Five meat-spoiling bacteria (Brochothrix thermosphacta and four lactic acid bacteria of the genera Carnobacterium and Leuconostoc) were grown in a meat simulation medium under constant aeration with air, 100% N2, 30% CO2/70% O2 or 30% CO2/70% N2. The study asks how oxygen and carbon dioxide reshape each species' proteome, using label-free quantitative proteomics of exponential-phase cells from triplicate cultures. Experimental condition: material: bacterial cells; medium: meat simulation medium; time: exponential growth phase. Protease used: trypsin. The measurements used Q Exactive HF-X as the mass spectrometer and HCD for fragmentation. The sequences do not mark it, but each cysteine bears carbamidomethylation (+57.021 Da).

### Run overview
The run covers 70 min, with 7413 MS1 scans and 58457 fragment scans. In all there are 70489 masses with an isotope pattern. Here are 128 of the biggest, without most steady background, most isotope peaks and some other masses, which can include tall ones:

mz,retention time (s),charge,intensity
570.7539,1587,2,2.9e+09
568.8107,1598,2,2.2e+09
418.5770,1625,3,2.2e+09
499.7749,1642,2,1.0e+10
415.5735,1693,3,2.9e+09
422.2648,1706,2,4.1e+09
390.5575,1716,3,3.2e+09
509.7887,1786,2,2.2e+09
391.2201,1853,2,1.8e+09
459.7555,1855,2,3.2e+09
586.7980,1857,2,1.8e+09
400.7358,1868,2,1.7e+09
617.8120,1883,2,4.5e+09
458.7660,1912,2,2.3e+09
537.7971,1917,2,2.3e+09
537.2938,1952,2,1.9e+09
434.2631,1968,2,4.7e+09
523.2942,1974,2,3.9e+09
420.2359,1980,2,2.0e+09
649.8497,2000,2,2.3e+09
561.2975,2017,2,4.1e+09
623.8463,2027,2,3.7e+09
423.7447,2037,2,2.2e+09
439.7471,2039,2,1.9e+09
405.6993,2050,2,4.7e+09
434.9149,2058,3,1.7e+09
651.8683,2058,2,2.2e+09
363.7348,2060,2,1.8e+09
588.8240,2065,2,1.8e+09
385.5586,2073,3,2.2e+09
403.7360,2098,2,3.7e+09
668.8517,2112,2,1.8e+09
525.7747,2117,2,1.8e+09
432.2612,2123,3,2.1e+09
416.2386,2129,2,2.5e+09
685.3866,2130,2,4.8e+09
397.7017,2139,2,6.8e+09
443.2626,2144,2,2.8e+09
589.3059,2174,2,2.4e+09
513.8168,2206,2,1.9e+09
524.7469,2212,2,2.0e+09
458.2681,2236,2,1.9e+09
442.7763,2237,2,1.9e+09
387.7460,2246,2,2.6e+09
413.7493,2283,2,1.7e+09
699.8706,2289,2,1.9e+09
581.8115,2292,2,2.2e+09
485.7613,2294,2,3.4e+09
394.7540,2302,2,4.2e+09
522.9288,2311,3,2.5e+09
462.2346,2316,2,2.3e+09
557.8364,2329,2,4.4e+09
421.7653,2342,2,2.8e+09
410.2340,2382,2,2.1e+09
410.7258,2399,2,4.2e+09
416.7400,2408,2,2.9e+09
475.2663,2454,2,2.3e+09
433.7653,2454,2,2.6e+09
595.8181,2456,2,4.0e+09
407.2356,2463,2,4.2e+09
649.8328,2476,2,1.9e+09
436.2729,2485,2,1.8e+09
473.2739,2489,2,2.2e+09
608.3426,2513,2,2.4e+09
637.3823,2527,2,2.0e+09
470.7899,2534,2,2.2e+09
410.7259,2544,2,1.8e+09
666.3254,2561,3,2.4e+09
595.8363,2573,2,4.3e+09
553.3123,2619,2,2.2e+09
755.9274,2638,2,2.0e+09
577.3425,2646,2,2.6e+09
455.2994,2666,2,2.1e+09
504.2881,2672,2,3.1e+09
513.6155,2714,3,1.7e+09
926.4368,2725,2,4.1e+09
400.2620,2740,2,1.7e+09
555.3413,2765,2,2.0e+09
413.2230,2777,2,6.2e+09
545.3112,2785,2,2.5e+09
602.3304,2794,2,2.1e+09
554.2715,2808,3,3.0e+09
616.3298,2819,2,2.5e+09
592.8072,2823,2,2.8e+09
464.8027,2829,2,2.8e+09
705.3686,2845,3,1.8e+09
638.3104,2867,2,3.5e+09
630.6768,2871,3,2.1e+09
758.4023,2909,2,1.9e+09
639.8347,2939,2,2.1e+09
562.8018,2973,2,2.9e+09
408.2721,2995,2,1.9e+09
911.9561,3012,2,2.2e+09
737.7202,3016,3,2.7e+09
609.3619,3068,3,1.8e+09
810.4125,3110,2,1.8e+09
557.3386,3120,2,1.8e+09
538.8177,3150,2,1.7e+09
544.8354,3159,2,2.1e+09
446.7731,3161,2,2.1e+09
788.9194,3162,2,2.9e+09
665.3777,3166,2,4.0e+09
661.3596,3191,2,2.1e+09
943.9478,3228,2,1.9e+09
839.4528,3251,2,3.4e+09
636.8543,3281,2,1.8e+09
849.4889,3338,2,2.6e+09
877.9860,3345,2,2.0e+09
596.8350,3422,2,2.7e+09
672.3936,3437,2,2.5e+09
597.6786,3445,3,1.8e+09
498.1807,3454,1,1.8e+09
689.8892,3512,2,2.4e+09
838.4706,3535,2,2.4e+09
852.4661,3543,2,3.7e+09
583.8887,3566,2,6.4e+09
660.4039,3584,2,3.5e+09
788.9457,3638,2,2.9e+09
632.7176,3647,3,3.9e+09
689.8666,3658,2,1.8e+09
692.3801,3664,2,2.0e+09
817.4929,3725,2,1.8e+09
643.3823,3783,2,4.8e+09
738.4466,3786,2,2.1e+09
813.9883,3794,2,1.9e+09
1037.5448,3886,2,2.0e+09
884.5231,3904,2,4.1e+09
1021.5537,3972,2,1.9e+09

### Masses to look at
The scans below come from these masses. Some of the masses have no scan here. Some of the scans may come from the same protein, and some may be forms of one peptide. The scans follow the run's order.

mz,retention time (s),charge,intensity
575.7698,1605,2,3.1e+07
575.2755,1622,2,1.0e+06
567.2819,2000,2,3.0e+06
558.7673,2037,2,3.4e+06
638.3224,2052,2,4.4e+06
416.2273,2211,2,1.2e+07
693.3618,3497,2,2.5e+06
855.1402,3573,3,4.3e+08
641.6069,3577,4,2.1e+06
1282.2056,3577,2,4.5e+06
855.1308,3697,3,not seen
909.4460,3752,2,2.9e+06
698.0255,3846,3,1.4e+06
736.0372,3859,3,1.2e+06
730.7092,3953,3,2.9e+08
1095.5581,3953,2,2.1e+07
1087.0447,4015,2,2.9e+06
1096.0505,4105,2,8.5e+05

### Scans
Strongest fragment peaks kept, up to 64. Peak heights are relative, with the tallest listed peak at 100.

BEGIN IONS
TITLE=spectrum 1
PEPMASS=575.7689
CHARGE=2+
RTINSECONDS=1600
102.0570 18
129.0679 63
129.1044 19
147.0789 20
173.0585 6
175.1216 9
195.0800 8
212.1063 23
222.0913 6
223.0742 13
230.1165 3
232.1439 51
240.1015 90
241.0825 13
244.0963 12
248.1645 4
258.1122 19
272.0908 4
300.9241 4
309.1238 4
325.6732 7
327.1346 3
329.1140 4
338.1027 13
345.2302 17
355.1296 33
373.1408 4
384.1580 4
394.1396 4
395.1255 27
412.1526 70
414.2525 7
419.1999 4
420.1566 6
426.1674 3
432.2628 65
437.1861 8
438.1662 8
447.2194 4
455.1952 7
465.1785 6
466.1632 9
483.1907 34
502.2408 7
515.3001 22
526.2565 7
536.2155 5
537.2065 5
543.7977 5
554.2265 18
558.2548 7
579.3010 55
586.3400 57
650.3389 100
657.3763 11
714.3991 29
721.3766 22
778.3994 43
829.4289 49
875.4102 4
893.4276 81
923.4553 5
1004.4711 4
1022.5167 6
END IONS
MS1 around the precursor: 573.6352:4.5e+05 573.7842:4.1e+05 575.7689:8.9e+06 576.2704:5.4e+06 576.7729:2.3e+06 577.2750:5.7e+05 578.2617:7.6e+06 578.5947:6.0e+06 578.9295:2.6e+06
Putative peptide: EQN[Deamidated]GAAM[Oxidation]SLGR
Chance of being right: 99%
Could also be: none
Annotation: 650.3389 -> y6+ | 240.1015 -> b2-H2O+ | 893.4276 -> y9+ | 412.1526 -> b4-H2O+ | 432.2628 -> y4+ | 129.0679 -> int(GA) | 586.3400 -> y6-CH4SO+ | 579.3010 -> y5+ | 232.1439 -> y2+ | 829.4289 -> y9-CH4SO+ | 778.3994 -> y8+ | 483.1907 -> b5-H2O+ | 355.1296 -> b3-H2O+ | 714.3991 -> y8-CH4SO+ | 721.3766 -> y7+ | 515.3001 -> y5-CH4SO+ | 258.1122 -> b2+ | 102.0570 -> a1+ | 554.2265 -> b6-H2O+ | 345.2302 -> y3+ | 241.0825 -> b2-NH3+ | 244.0963 -> int(QN[Deamidated]) | 657.3763 -> y7-CH4SO+ | 175.1216 -> y1+ | 502.2408 -> y10-H2O++ | 325.6732 -> y6++ | 414.2525 -> y4-H2O+ | 173.0585 -> int(N[Deamidated]G) | 419.1999 -> int(AM[Oxidation]SL) | 1004.4711 -> y10-NH3+ | 373.1408 -> b3+ | 875.4102 -> y9-H2O+ | 447.2194 -> y9++ | 230.1165 -> a2+

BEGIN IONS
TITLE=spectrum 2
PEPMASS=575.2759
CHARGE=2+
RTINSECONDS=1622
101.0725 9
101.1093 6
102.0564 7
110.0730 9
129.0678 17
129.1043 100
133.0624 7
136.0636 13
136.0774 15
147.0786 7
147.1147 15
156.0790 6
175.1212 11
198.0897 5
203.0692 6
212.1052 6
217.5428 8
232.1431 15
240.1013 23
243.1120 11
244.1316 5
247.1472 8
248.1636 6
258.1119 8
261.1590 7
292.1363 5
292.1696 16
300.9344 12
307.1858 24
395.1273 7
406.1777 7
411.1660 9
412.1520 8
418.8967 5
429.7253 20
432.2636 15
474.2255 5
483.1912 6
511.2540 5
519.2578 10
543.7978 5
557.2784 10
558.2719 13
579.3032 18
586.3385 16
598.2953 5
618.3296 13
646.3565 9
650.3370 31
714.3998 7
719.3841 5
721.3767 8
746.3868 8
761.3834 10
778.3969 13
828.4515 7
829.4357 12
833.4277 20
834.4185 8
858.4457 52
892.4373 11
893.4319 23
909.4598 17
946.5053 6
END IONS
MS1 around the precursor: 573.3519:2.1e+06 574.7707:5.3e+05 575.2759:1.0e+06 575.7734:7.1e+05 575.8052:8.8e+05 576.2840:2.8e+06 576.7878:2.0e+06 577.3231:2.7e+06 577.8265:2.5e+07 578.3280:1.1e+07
Against scan 1, this peptide measures about 0.99 Da lighter. Recurring here: that scan's b2+, y1+, y2+, y4+, y5+, y6+, y7+ and y8+. Shifted by that mass: that scan's y9+ to 892.4373.
Putative peptide: EQNGAAM[Oxidation]SLGR
Chance of being right: 99%
Could also be: none
Annotation: 650.3370 -> y6+ | 240.1013 -> b2-H2O+ | 579.3032 -> y5+ | 586.3385 -> y6-CH4SO+ | 432.2636 -> y4+ | 232.1431 -> y2+ | 778.3969 -> y8+ | 175.1212 -> y1+ | 243.1120 -> int(NGA) | 892.4373 -> y9+ | 411.1660 -> b4-H2O+ | 101.0725 -> imm. Q | 721.3767 -> y7+ | 412.1520 -> b4-NH3+ | 258.1119 -> b2+ | 714.3998 -> y8-CH4SO+ | 102.0564 -> a1+ | 483.1912 -> b5-NH3+

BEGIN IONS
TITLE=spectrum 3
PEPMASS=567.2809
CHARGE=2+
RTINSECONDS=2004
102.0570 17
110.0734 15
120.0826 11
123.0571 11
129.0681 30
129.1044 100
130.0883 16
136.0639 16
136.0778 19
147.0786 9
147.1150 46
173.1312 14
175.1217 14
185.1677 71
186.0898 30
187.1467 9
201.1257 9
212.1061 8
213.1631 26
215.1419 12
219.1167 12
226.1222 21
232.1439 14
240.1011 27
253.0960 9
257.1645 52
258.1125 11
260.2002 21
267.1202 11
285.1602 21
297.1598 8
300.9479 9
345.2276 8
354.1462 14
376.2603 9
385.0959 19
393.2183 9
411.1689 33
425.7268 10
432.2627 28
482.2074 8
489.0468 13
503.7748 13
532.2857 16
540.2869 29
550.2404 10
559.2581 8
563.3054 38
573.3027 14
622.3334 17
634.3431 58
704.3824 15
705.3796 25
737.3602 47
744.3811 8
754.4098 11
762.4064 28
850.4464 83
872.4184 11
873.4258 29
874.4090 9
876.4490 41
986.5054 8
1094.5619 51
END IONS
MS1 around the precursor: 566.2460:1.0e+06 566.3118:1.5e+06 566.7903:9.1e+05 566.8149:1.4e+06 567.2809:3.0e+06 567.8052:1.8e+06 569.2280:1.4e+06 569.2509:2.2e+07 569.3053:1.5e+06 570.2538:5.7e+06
Compared with scan 2, this peptide measures about 15.99 Da lighter. The peaks in common include that scan's b2+, y1+, y2+ and y4+. Moved by the same mass: scan 2's y5+ to 563.3054, y6+ to 634.3431, y7+ to 705.3796, y8+ to 762.4064, y9+ to 876.4490.
Putative peptide: EQNGAAMSLGR
Chance of being right: 99%
Could also be: none
Annotation: 634.3431 -> y6+ | 876.4490 -> y9+ | 563.3054 -> y5+ | 411.1689 -> b4-H2O+ | 762.4064 -> y8+ | 432.2627 -> y4+ | 240.1011 -> b2-H2O+ | 705.3796 -> y7+ | 102.0570 -> a1+ | 232.1439 -> y2+ | 354.1462 -> b3-H2O+ | 175.1217 -> y1+ | 258.1125 -> b2+ | 482.2074 -> b5-H2O+ | 986.5054 -> y10-H2O+ | 345.2276 -> y3+

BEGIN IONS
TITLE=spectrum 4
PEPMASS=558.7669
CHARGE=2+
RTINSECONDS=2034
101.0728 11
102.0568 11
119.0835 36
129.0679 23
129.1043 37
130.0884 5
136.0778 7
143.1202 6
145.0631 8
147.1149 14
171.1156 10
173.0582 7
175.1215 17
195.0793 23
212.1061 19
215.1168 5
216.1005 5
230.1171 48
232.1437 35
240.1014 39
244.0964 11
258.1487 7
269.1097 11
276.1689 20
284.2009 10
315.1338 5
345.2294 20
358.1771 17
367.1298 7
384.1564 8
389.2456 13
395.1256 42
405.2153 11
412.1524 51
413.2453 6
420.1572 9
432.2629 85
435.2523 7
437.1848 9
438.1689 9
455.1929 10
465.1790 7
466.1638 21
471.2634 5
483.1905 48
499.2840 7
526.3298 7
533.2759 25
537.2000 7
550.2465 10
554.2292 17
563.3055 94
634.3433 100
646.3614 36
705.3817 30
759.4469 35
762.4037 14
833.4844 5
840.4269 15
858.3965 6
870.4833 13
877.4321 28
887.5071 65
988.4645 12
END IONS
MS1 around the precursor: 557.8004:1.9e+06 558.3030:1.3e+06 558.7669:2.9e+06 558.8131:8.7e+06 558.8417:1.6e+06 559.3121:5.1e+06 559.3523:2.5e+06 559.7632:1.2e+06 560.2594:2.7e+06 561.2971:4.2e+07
Putative peptide: EQN[Ammonia-loss]GAAMSLGR
Chance of being right: 45%
Could also be: QEN[Ammonia-loss]GAAMSLGR (25%); something unlisted (30%)
Two adjacent residues could be the other way round.
Annotation under the best match: 634.3433 -> y6+ | 563.3055 -> y5+ | 432.2629 -> y4+ | 412.1524 -> b4+ | 483.1905 -> b5+ | 230.1171 -> a2+ | 395.1256 -> b4-NH3+ | 240.1014 -> b2-H2O+ | 232.1437 -> y2+ | 705.3817 -> y7+ | 129.0679 -> int(GA) | 466.1638 -> b5-NH3+ | 345.2294 -> y3+ | 175.1215 -> y1+ | 554.2292 -> b6+ | 762.4037 -> y8+ | 101.0728 -> imm. Q | 102.0568 -> a1+ | 171.1156 -> int(LG) | 455.1929 -> a5+ | 384.1564 -> a4+ | 258.1487 -> int(SLG) | 465.1790 -> b5-H2O+ | 537.2000 -> b6-NH3+ | 143.1202 -> int(LG-CO) | 215.1168 -> y2-NH3+

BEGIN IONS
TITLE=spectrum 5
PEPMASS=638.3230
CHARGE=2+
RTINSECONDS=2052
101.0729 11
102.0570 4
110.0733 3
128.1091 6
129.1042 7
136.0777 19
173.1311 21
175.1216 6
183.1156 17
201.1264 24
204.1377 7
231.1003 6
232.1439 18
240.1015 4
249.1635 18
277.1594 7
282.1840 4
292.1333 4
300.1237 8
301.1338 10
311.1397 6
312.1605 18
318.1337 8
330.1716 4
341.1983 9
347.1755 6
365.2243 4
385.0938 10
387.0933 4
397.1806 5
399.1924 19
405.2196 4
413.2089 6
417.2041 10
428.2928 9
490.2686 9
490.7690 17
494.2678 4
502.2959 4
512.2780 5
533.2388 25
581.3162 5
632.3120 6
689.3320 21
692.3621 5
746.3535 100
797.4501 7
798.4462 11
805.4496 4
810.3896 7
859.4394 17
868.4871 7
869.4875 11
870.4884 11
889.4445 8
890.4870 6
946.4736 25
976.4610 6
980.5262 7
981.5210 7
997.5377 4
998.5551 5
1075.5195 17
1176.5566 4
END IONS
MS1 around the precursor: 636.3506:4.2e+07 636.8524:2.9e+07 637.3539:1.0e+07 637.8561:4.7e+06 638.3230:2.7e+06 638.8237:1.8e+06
Putative peptide: VTESIGGVGEDGR
Chance of being right: 99%
Could also be: none
Annotation: 746.3535 -> y8+ | 533.2388 -> y5+ | 946.4736 -> y10+ | 201.1264 -> b2+ | 689.3320 -> y7+ | 173.1311 -> a2+ | 399.1924 -> b4-H2O+ | 232.1439 -> y2+ | 312.1605 -> b3-H2O+ | 183.1156 -> b2-H2O+ | 859.4394 -> y9+ | 1075.5195 -> y11+ | 417.2041 -> b4+ | 300.1237 -> int(TES-H2O) | 318.1337 -> int(TES) | 632.3120 -> y6+ | 231.1003 -> int(TE) | 175.1216 -> y1+ | 347.1755 -> y3+ | 512.2780 -> b5-H2O+ | 330.1716 -> b3+ | 102.0570 -> imm. E | 1176.5566 -> y12+

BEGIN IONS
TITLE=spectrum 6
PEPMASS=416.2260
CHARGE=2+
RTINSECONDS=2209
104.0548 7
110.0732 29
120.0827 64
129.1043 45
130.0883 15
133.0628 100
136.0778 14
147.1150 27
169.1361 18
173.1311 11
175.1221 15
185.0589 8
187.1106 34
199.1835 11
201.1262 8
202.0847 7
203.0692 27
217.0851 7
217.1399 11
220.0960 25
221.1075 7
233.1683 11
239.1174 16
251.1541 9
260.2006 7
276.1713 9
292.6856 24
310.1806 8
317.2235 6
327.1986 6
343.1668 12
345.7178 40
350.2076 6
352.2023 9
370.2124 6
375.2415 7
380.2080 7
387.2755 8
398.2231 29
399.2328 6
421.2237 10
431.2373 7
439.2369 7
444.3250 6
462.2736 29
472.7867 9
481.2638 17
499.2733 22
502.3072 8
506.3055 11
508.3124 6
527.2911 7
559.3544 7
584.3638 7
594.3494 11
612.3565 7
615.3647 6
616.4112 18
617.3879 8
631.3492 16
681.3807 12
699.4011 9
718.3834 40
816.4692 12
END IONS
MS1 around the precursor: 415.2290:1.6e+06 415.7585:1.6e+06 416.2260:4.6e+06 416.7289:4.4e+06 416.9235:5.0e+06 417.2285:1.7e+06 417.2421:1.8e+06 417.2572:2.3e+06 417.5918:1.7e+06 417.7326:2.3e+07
Putative peptide: FLHTLSN
Chance of being right: 95%
Could also be: none
Annotation: 133.0628 -> y1+ | 120.0827 -> imm. F | 110.0732 -> imm. H | 398.2231 -> b3+ | 203.0692 -> y2-NH3+ | 220.0960 -> y2+ | 499.2733 -> b4+ | 481.2638 -> b4-H2O+ | 681.3807 -> b6-H2O+ | 233.1683 -> a2+ | 594.3494 -> b5-H2O+ | 352.2023 -> int(LHT) | 612.3565 -> b5+ | 202.0847 -> y2-H2O+ | 439.2369 -> int(HTLS) | 584.3638 -> a5+

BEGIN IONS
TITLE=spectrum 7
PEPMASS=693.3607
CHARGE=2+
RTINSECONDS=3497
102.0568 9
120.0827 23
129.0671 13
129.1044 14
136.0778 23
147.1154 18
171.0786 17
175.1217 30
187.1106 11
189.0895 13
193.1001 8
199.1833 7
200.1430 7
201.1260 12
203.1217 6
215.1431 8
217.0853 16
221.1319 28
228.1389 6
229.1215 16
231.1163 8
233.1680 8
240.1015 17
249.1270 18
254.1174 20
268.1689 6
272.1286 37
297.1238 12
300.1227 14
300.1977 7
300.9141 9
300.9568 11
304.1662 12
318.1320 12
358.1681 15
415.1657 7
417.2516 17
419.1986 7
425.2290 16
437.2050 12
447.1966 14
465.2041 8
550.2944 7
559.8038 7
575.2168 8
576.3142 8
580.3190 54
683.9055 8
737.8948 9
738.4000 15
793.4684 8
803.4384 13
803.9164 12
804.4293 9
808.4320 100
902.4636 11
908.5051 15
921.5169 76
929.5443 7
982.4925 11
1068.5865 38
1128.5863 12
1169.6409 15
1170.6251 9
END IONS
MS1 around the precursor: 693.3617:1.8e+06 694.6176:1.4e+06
Putative peptide: TS[Formyl]TFLDIYIER
Chance of being right: 55%
Could also be: [Formyl]-TSTFLDIYIER (20%); T[Formyl]STFLDIYIER (10%); TST[Formyl]FLDIYIER (5%)
Same sequence; the site is what is uncertain.
Annotation under the best match: 808.4320 -> y6+ | 921.5169 -> y7+ | 580.3190 -> y4+ | 1068.5865 -> y8+ | 175.1217 -> y1+ | 221.1319 -> int(TF-CO) | 136.0778 -> imm. Y | 120.0827 -> imm. F | 249.1270 -> int(TF) | 417.2516 -> y3+ | 229.1215 -> int(LD) | 217.0853 -> b2+ | 1169.6409 -> y9+ | 447.1966 -> b4-H2O+ | 300.1227 -> b3-H2O+ | 189.0895 -> a2+ | 318.1320 -> b3+ | 304.1662 -> y2+ | 201.1260 -> int(LD-CO) | 102.0568 -> imm. E | 231.1163 -> int(TF-H2O) | 465.2041 -> b4+ | 576.3142 -> y9-H2O++

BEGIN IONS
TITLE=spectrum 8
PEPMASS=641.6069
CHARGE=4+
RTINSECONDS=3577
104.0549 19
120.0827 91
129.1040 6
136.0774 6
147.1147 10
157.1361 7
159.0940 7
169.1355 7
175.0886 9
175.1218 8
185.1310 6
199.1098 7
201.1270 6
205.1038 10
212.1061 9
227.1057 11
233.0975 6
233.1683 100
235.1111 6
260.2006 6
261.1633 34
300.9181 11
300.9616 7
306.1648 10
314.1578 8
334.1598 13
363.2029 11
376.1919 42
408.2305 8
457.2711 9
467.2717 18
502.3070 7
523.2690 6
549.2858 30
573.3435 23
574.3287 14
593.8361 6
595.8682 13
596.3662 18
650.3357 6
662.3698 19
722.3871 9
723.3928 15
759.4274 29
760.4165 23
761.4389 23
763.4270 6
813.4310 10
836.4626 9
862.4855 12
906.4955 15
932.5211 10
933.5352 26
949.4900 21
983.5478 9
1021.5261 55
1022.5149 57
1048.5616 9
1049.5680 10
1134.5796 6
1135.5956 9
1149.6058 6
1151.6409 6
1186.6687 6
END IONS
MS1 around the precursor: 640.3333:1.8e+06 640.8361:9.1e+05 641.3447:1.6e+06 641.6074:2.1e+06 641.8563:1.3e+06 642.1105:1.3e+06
Putative peptide: FLHTLSNLGPAPEPNLTVLWSTR
Chance of being right: 99%
Could also be: none
Annotation: 233.1683 -> a2+ | 120.0827 -> imm. F | 261.1633 -> b2+ | 549.2858 -> y4+ | 761.4389 -> y6+ | 662.3698 -> y5+ | 862.4855 -> y7+ | 363.2029 -> y3+ | 813.4310 -> b7+ | 1135.5956 -> b21-H2O++ | 983.5478 -> b9+ | 175.1218 -> y1+ | 159.0940 -> imm. W | 1151.6409 -> b11+ | 593.8361 -> y10++ | 1186.6687 -> y10+
Probably mixed in: FLDFWANQIK (2+), giving 147.1147 -> y1+ | 260.2006 -> y2+ | 376.1919 -> b3+ | 502.3070 -> y4+ | 573.3435 -> y5+ | 759.4274 -> y6+ | 906.4955 -> y7+ | 1021.5261 -> y8+

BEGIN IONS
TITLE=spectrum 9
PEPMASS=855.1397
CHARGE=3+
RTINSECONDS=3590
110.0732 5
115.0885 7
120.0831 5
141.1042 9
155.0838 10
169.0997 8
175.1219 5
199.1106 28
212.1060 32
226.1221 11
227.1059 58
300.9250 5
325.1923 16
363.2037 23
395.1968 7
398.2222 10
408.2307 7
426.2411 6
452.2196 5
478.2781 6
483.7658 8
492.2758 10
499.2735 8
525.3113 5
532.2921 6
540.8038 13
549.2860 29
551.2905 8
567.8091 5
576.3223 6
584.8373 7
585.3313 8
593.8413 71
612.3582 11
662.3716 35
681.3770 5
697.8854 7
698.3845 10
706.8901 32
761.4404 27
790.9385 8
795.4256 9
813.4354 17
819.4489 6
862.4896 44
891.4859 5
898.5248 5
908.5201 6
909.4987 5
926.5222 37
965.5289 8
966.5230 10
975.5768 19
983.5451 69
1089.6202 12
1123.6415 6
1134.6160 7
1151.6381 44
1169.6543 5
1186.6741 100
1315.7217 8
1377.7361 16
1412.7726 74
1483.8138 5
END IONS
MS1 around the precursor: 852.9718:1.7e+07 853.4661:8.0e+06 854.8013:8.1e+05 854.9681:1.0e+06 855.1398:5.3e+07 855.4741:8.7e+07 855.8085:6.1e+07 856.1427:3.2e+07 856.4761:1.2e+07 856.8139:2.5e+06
Same neutral mass as scan 8, at another charge and at about the same time. Recurring here: that scan's y1+, y3+, y4+, y5+, y6+, y7+, y10+ and y10++.
Putative peptide: FLHTLSNLGPAPEPNLTVLWSTR
Chance of being right: 99%
Could also be: none
Annotation: 1186.6741 -> y10+ | 1412.7726 -> y12+ | 593.8413 -> y10++ | 983.5451 -> b9+ | 227.1059 -> int(PE) | 1151.6381 -> b11+ | 862.4896 -> y7+ | 926.5222 -> b8+ | 662.3716 -> y5+ | 212.1060 -> int(PN) | 706.8901 -> y12++ | 549.2860 -> y4+ | 199.1106 -> int(PE-CO) | 761.4404 -> y6+ | 363.2037 -> y3+ | 975.5768 -> y8+ | 813.4354 -> b7+ | 1377.7361 -> b13+ | 325.1923 -> int(PNL) | 540.8038 -> b10++ | 1089.6202 -> y9+ | 612.3582 -> b5+ | 226.1221 -> int(GPA) | 155.0838 -> int(GP) | 966.5230 -> b9-NH3+ | 492.2758 -> b9++ | 398.2222 -> b3+ | 698.3845 -> y12-H2O++ M+1 | 795.4256 -> b7-H2O+ | 141.1042 -> int(PA-CO) | 169.0997 -> int(PA) | 551.2905 -> int(PEPNL) | 965.5289 -> b9-H2O+ | 790.9385 -> y14++ | 499.2735 -> b4+ | 483.7658 -> b9-NH3++ | 585.3313 -> y10-NH3++ | 1315.7217 -> y11+ | 584.8373 -> y10-H2O++ | 697.8854 -> y12-H2O++ | 1134.6160 -> b11-NH3+ | 395.1968 -> int(PAPE) | 1123.6415 -> a11+ | 819.4489 -> y15++ | 532.2921 -> b10-NH3++ | 426.2411 -> int(PNLT) | 576.3223 -> b11++ | 908.5201 -> b8-H2O+ | 1483.8138 -> y13+ | 898.5248 -> a8+ | 120.0831 -> imm. F | 909.4987 -> b8-NH3+ | 525.3113 -> int(PNLTV) | 567.8091 -> b11-NH3++ | 110.0732 -> imm. H | 681.3770 -> b6-H2O+ | 175.1219 -> y1+ | 1169.6543 -> y10-NH3+

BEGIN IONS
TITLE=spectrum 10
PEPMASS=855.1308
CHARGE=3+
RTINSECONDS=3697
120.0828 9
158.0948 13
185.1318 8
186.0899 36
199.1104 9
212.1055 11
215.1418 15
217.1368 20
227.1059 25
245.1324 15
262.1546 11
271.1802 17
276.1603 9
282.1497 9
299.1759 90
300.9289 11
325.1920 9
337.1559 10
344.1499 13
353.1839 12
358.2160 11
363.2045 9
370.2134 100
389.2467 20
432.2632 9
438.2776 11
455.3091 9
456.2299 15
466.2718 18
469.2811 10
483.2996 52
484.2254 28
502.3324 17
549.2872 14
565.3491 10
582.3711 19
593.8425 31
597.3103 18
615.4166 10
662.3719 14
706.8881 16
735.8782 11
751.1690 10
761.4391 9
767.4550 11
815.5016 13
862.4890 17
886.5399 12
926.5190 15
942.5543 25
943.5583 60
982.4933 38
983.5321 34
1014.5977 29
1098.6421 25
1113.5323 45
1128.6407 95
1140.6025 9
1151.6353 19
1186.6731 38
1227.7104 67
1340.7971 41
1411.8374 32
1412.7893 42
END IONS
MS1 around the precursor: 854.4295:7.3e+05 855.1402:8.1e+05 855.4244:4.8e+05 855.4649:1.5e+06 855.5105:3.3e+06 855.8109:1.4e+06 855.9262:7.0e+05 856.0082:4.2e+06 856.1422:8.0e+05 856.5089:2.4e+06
The same precursor as scan 9, but 2 min later. The peaks in common include scan 9's y4+, y5+, y6+, y7+, y10+, y10++, y12+ and y12++.
Putative peptide: FLHTLSNLGPAPEPNLTVLWSTR
Chance of being right: 90%
Could also be: none
Annotation: 1412.7893 -> y12+ | 1186.6731 -> y10+ | 983.5321 -> b9+ | 593.8425 -> y10++ | 1151.6353 -> b11+ | 862.4890 -> y7+ | 706.8881 -> y12++ | 926.5190 -> b8+ | 662.3719 -> y5+ | 549.2872 -> y4+ | 158.0948 -> y1-NH3+ | 120.0828 -> imm. F | 363.2045 -> y3+ | 761.4391 -> y6+

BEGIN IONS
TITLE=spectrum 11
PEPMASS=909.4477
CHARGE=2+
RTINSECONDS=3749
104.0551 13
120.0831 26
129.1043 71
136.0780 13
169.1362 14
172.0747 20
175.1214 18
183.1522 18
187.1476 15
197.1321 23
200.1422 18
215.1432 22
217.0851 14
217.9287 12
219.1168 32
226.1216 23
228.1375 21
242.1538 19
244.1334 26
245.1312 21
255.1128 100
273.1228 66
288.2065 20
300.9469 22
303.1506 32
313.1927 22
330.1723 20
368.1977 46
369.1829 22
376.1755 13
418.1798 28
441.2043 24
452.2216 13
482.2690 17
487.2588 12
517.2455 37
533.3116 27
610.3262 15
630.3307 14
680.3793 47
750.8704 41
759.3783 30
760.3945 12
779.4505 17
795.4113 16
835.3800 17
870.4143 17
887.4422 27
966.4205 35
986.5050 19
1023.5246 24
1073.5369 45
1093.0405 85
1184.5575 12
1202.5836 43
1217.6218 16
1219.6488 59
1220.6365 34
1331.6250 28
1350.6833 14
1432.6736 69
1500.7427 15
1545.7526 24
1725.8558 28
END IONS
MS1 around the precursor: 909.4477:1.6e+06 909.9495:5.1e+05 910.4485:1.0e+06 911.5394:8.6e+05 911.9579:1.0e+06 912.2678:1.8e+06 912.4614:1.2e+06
Putative peptide: NGTLTEESVQEIVDHF
Chance of being right: 99%
Could also be: none
Annotation: 255.1128 -> b3-H2O+ | 1432.6736 -> y12+ | 273.1228 -> b3+ | 368.1977 -> b4-H2O+ | 1073.5369 -> y9+ | 1202.5836 -> y10+ | 517.2455 -> y4+ | 303.1506 -> y2+ | 759.3783 -> y6+ | 1331.6250 -> y11+ | 418.1798 -> y3+ | 887.4422 -> y7+ | 120.0831 -> imm. F | 1545.7526 -> y13+ | 197.1321 -> int(TL-H2O) | 215.1432 -> int(TL) | 369.1829 -> b4-NH3+ | 245.1312 -> a3+ | 228.1375 -> int(VQ) | 172.0747 -> b2+ | 986.5050 -> y8+ | 200.1422 -> int(VQ-CO) | 870.4143 -> y7-NH3+ | 187.1476 -> int(TL-CO) | 630.3307 -> y5+ | 217.0851 -> int(ES) | 487.2588 -> b5+ | 1184.5575 -> y10-H2O+

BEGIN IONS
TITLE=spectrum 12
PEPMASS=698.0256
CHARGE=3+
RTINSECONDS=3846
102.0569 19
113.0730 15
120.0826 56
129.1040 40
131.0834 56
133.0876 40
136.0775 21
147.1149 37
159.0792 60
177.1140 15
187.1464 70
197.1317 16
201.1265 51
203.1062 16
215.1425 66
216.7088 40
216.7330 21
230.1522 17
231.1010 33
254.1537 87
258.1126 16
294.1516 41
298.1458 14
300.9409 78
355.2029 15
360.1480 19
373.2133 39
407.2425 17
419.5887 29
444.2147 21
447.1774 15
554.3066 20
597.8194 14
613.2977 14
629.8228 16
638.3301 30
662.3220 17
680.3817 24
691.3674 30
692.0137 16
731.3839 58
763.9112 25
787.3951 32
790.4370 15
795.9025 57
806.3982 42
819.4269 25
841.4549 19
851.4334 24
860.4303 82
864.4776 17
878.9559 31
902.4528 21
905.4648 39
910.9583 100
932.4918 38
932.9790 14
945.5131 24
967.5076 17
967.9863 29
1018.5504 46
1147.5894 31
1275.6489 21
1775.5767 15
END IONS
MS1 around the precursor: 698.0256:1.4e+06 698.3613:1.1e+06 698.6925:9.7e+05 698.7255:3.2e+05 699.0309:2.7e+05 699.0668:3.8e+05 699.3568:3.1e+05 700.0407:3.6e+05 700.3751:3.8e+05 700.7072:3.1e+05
Putative peptide: GTLTEESVQEIVDHFIM[Oxidation]K
Chance of being right: 99%
Could also be: none
Annotation: 910.9583 -> y15++ | 254.1537 -> b3-H2O+ | 860.4303 -> y14++ | 187.1464 -> int(TL-CO) | 215.1425 -> int(TL) | 159.0792 -> b2+ | 731.3839 -> y12++ | 795.9025 -> y13++ | 120.0826 -> imm. F | 131.0834 -> a2+ | 1018.5504 -> y8+ | 806.3982 -> y6+ | 294.1516 -> y2+ | 129.1040 -> y1-H2O+ | 373.2133 -> b4+ | 905.4648 -> y7+ | 147.1149 -> y1+ | 231.1010 -> int(TE) | 787.3951 -> y13-NH3++ | 1147.5894 -> y9+ | 878.9559 -> y15-CH4SO++ | 691.3674 -> y5+ | 638.3301 -> y10++ | 851.4334 -> y14-H2O++ | 1275.6489 -> y10+ | 444.2147 -> int(ESVQ) | 554.3066 -> y4+ | 102.0569 -> imm. E | 407.2425 -> y3+ | 967.5076 -> y16++ | 230.1522 -> y2-CH4SO+ | 203.1062 -> int(TE-CO) | 692.0137 -> p-H2O+++ | 629.8228 -> y10-NH3++ | 258.1126 -> int(QE) | 197.1317 -> int(TL-H2O) | 447.1774 -> int(TEES) | 355.2029 -> b4-H2O+ | 613.2977 -> b6-H2O+

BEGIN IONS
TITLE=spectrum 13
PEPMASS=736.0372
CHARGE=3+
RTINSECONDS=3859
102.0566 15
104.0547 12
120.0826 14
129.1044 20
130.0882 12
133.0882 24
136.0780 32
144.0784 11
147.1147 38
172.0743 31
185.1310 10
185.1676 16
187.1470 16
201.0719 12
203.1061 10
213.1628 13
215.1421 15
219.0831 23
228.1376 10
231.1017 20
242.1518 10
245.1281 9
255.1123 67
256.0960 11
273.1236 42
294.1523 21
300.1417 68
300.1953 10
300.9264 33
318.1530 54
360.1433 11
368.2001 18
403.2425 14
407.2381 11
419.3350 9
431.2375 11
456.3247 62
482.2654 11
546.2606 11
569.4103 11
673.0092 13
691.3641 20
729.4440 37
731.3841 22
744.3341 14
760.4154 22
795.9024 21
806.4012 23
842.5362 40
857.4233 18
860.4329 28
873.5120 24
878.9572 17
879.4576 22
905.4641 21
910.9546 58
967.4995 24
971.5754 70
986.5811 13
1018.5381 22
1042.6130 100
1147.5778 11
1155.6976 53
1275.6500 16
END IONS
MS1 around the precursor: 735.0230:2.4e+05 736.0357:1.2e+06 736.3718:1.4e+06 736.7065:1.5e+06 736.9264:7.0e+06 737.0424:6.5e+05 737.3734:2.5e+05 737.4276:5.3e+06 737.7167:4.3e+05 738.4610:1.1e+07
Relative to scan 12, the neutral mass is about 114.03 Da heavier. Shared peaks include that scan's y8+, y9+, y10+, y12++, y13++, y14++, y15++ and y16++.
Putative peptide: NGTLTEESVQEIVDHFIM[Oxidation]K
Chance of being right: 99%
Could also be: none
Annotation: 255.1123 -> b3-H2O+ | 910.9546 -> y15++ | 273.1236 -> b3+ | 147.1147 -> y1+ | 172.0743 -> b2+ | 860.4329 -> y14++ | 967.4995 -> y16++ | 806.4012 -> y6+ | 731.3841 -> y12++ | 1018.5381 -> y8+ | 879.4576 -> y15-CH4SO++ M+1 | 795.9024 -> y13++ | 905.4641 -> y7+ | 294.1523 -> y2+ | 691.3641 -> y5+ | 129.1044 -> y1-H2O+ | 368.2001 -> b4-H2O+ | 878.9572 -> y15-CH4SO++ | 1275.6500 -> y10+ | 102.0566 -> imm. E | 120.0826 -> imm. F | 130.0882 -> y1-NH3+ | 104.0547 -> imm. M | 144.0784 -> a2+ | 407.2381 -> y3+ | 256.0960 -> b3-NH3+ | 1147.5778 -> y9+ | 360.1433 -> int(TEE) | 245.1281 -> a3+
Probably mixed in: MSVLAELCLPLVK (2+), giving 219.0831 -> b2+ | 318.1530 -> b3+ | 431.2375 -> b4+ | 456.3247 -> y4+ | 569.4103 -> y5+ | 729.4440 -> y6+ | 971.5754 -> y8+ | 1042.6130 -> y9+ | 1155.6976 -> y10+

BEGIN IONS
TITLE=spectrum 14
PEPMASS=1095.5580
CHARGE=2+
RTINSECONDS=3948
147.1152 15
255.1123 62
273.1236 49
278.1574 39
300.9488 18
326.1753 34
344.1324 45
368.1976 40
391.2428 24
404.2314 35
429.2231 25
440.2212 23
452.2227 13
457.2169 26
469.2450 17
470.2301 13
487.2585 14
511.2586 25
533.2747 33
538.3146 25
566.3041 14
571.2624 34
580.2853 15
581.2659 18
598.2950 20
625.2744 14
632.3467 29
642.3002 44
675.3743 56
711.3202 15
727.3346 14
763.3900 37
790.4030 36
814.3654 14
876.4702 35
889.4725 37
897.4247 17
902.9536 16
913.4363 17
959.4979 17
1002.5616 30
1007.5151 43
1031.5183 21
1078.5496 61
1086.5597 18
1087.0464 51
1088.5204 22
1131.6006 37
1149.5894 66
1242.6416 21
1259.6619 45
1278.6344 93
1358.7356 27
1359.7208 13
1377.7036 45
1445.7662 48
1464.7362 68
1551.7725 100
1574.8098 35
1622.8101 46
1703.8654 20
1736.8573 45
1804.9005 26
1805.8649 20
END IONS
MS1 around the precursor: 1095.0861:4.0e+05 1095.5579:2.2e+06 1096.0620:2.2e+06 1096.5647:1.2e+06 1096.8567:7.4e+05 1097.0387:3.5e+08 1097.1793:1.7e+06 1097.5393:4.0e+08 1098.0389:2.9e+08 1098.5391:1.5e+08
Compared with scan 13, the neutral mass is about 15.99 Da lighter. Shared peaks include scan 13's b3+ and y1+. Shifted by that mass: that scan's y2+ to 278.1574, y3+ to 391.2428, y5+ to 675.3743, y6+ to 790.4030, y7+ to 889.4725.
Putative peptide: NGTLTEESVQEIVDHFIMK
Chance of being right: 99%
Could also be: none
Annotation: 255.1123 -> b3-H2O+ | 675.3743 -> y5+ | 1087.0464 -> p-NH3++ | 273.1236 -> b3+ | 1445.7662 -> y12+ | 1259.6619 -> y10+ | 368.1976 -> b4-H2O+ | 278.1574 -> y2+ | 889.4725 -> y7+ | 1131.6006 -> y9+ | 790.4030 -> y6+ | 1574.8098 -> y13+ | 1002.5616 -> y8+ | 1358.7356 -> y11+ | 1804.9005 -> y15+ | 538.3146 -> y4+ | 391.2428 -> y3+ | 1242.6416 -> y10-NH3+ | 598.2950 -> b6-H2O+ | 1703.8654 -> y14+ | 1086.5597 -> p-H2O++ | 959.4979 -> y16++ | 469.2450 -> b5-H2O+ | 913.4363 -> b9-H2O+ | 902.9536 -> y15++ | 147.1152 -> y1+ | 487.2585 -> b5+ | 814.3654 -> b8-H2O+ | 566.3041 -> y9++ | 727.3346 -> b7-H2O+ | 470.2301 -> b5-NH3+

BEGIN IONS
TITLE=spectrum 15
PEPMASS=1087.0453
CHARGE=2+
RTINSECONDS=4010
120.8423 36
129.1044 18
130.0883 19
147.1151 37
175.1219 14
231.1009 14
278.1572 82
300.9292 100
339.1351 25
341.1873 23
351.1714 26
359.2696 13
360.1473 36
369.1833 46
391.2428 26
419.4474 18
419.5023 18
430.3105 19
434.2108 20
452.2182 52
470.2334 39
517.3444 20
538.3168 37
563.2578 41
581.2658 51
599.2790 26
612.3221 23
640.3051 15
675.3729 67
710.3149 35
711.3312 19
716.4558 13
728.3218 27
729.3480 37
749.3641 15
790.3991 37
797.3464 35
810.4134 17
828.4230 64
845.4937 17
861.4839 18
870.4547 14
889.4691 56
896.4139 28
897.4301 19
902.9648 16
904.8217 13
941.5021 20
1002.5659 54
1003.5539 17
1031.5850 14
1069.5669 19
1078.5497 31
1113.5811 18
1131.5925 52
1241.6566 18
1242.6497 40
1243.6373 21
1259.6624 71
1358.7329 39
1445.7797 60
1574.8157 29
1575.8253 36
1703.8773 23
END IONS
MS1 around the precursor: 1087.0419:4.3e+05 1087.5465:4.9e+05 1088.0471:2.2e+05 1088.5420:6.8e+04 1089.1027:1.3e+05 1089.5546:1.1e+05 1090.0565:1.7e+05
Relative to scan 14, the neutral mass is about 17.03 Da lighter. Recurring here: that scan's y8+, y9+, y10+, y11+, y12+, y13+, y14+ and y15++. Shifted by that mass: that scan's b5+ to 470.2334.
Putative peptide: N[Ammonia-loss]GTLTEESVQEIVDHFIMK
Chance of being right: 70%
Could also be: something unlisted (30%)
Annotation: 278.1572 -> y2+ | 1259.6624 -> y10+ | 675.3729 -> y5+ | 1445.7797 -> y12+ | 889.4691 -> y7+ | 1002.5659 -> y8+ | 1131.5925 -> y9+ | 452.2182 -> b5-H2O+ | 581.2658 -> b6-H2O+ | 369.1833 -> b4+ | 1242.6497 -> y10-NH3+ | 1358.7329 -> y11+ | 470.2334 -> b5+ | 790.3991 -> y6+ | 147.1151 -> y1+ | 538.3168 -> y4+ | 1575.8253 -> y13+ M+1 | 360.1473 -> int(TEE) | 710.3149 -> b7-H2O+ | 797.3464 -> b8-H2O+ | 1574.8157 -> y13+ | 896.4139 -> b9-H2O+ | 728.3218 -> b7+ | 599.2790 -> b6+ | 351.1714 -> b4-H2O+ | 391.2428 -> y3+ | 341.1873 -> a4+ | 1703.8773 -> y14+ | 130.0883 -> y1-NH3+ | 1241.6566 -> y10-H2O+ | 1113.5811 -> y9-H2O+ | 129.1044 -> y1-H2O+ | 902.9648 -> y15++ | 231.1009 -> int(TE)

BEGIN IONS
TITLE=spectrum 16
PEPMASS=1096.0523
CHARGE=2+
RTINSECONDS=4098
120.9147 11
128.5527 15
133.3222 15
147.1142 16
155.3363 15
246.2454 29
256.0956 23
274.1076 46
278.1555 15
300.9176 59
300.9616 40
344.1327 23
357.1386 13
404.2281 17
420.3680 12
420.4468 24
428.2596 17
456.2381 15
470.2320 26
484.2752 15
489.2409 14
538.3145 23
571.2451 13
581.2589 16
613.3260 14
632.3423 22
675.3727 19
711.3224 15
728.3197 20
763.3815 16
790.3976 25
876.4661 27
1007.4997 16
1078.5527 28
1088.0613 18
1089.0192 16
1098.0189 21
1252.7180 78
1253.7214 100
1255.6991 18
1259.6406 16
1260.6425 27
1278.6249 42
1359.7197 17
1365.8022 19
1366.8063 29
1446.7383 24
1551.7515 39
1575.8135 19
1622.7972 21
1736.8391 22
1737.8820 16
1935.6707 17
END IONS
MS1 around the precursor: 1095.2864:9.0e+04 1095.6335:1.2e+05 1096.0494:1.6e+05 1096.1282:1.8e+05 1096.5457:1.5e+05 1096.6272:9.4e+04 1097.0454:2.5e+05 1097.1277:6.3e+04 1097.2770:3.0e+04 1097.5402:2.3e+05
Relative to scan 14, this peptide measures about 0.99 Da heavier. The peaks in common include that scan's y1+, y2+, y4+, y5+, y6+ and y10+. Shifted by that mass: scan 14's b3+ to 274.1076.
Putative peptide: N[Deamidated]GTLTEESVQEIVDHFIMK
Chance of being right: 80%
Could also be: NGTLTEESVQ[Deamidated]EIVDHFIMK (10%)
Same sequence; the site is what is uncertain.
Annotation under the best match: 274.1076 -> b3+ | 470.2320 -> b5-H2O+ | 790.3976 -> y6+ | 256.0956 -> b3-H2O+ | 538.3145 -> y4+ | 728.3197 -> b7-H2O+ | 675.3727 -> y5+ | 1259.6406 -> y10+ | 147.1142 -> y1+ | 278.1555 -> y2+

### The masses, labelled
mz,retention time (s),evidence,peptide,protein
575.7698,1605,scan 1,EQN[Deamidated]GAAM[Oxidation]SLGR,pflB
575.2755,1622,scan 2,EQNGAAM[Oxidation]SLGR,pflB
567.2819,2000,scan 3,EQNGAAMSLGR,pflB
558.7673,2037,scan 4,EQN[Ammonia-loss]GAAMSLGR (only a guess),"pflB, if the peptide is right"
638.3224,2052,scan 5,VTESIGGVGEDGR,pflB
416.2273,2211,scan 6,FLHTLSN,pflB
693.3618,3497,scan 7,TS[Formyl]TFLDIYIER (site uncertain),pflB
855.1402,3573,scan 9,FLHTLSNLGPAPEPNLTVLWSTR,pflB
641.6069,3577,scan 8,FLHTLSNLGPAPEPNLTVLWSTR,pflB
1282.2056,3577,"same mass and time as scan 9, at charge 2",FLHTLSNLGPAPEPNLTVLWSTR,pflB
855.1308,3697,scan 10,FLHTLSNLGPAPEPNLTVLWSTR,pflB
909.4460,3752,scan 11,NGTLTEESVQEIVDHF,pflB
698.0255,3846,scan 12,GTLTEESVQEIVDHFIM[Oxidation]K,pflB
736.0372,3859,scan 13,NGTLTEESVQEIVDHFIM[Oxidation]K,pflB
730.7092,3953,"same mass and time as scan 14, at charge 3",NGTLTEESVQEIVDHFIMK,pflB
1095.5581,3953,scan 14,NGTLTEESVQEIVDHFIMK,pflB
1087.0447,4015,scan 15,N[Ammonia-loss]GTLTEESVQEIVDHFIMK (uncertain),"pflB, if the peptide is right"
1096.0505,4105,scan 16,N[Deamidated]GTLTEESVQEIVDHFIMK (site uncertain),pflB

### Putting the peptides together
- Scans 1, 2, 3, 5, 6, 7, 8, 9, 10, 11, 12, 13, 14 and 16: 8 peptides of Formate acetyltransferase (pflB, A0A2X0QM41). These scans cover residues 270-291, 295-313, 336-348 and 358-380 of its 755 residues. Scans 4 and 15 may belong here too.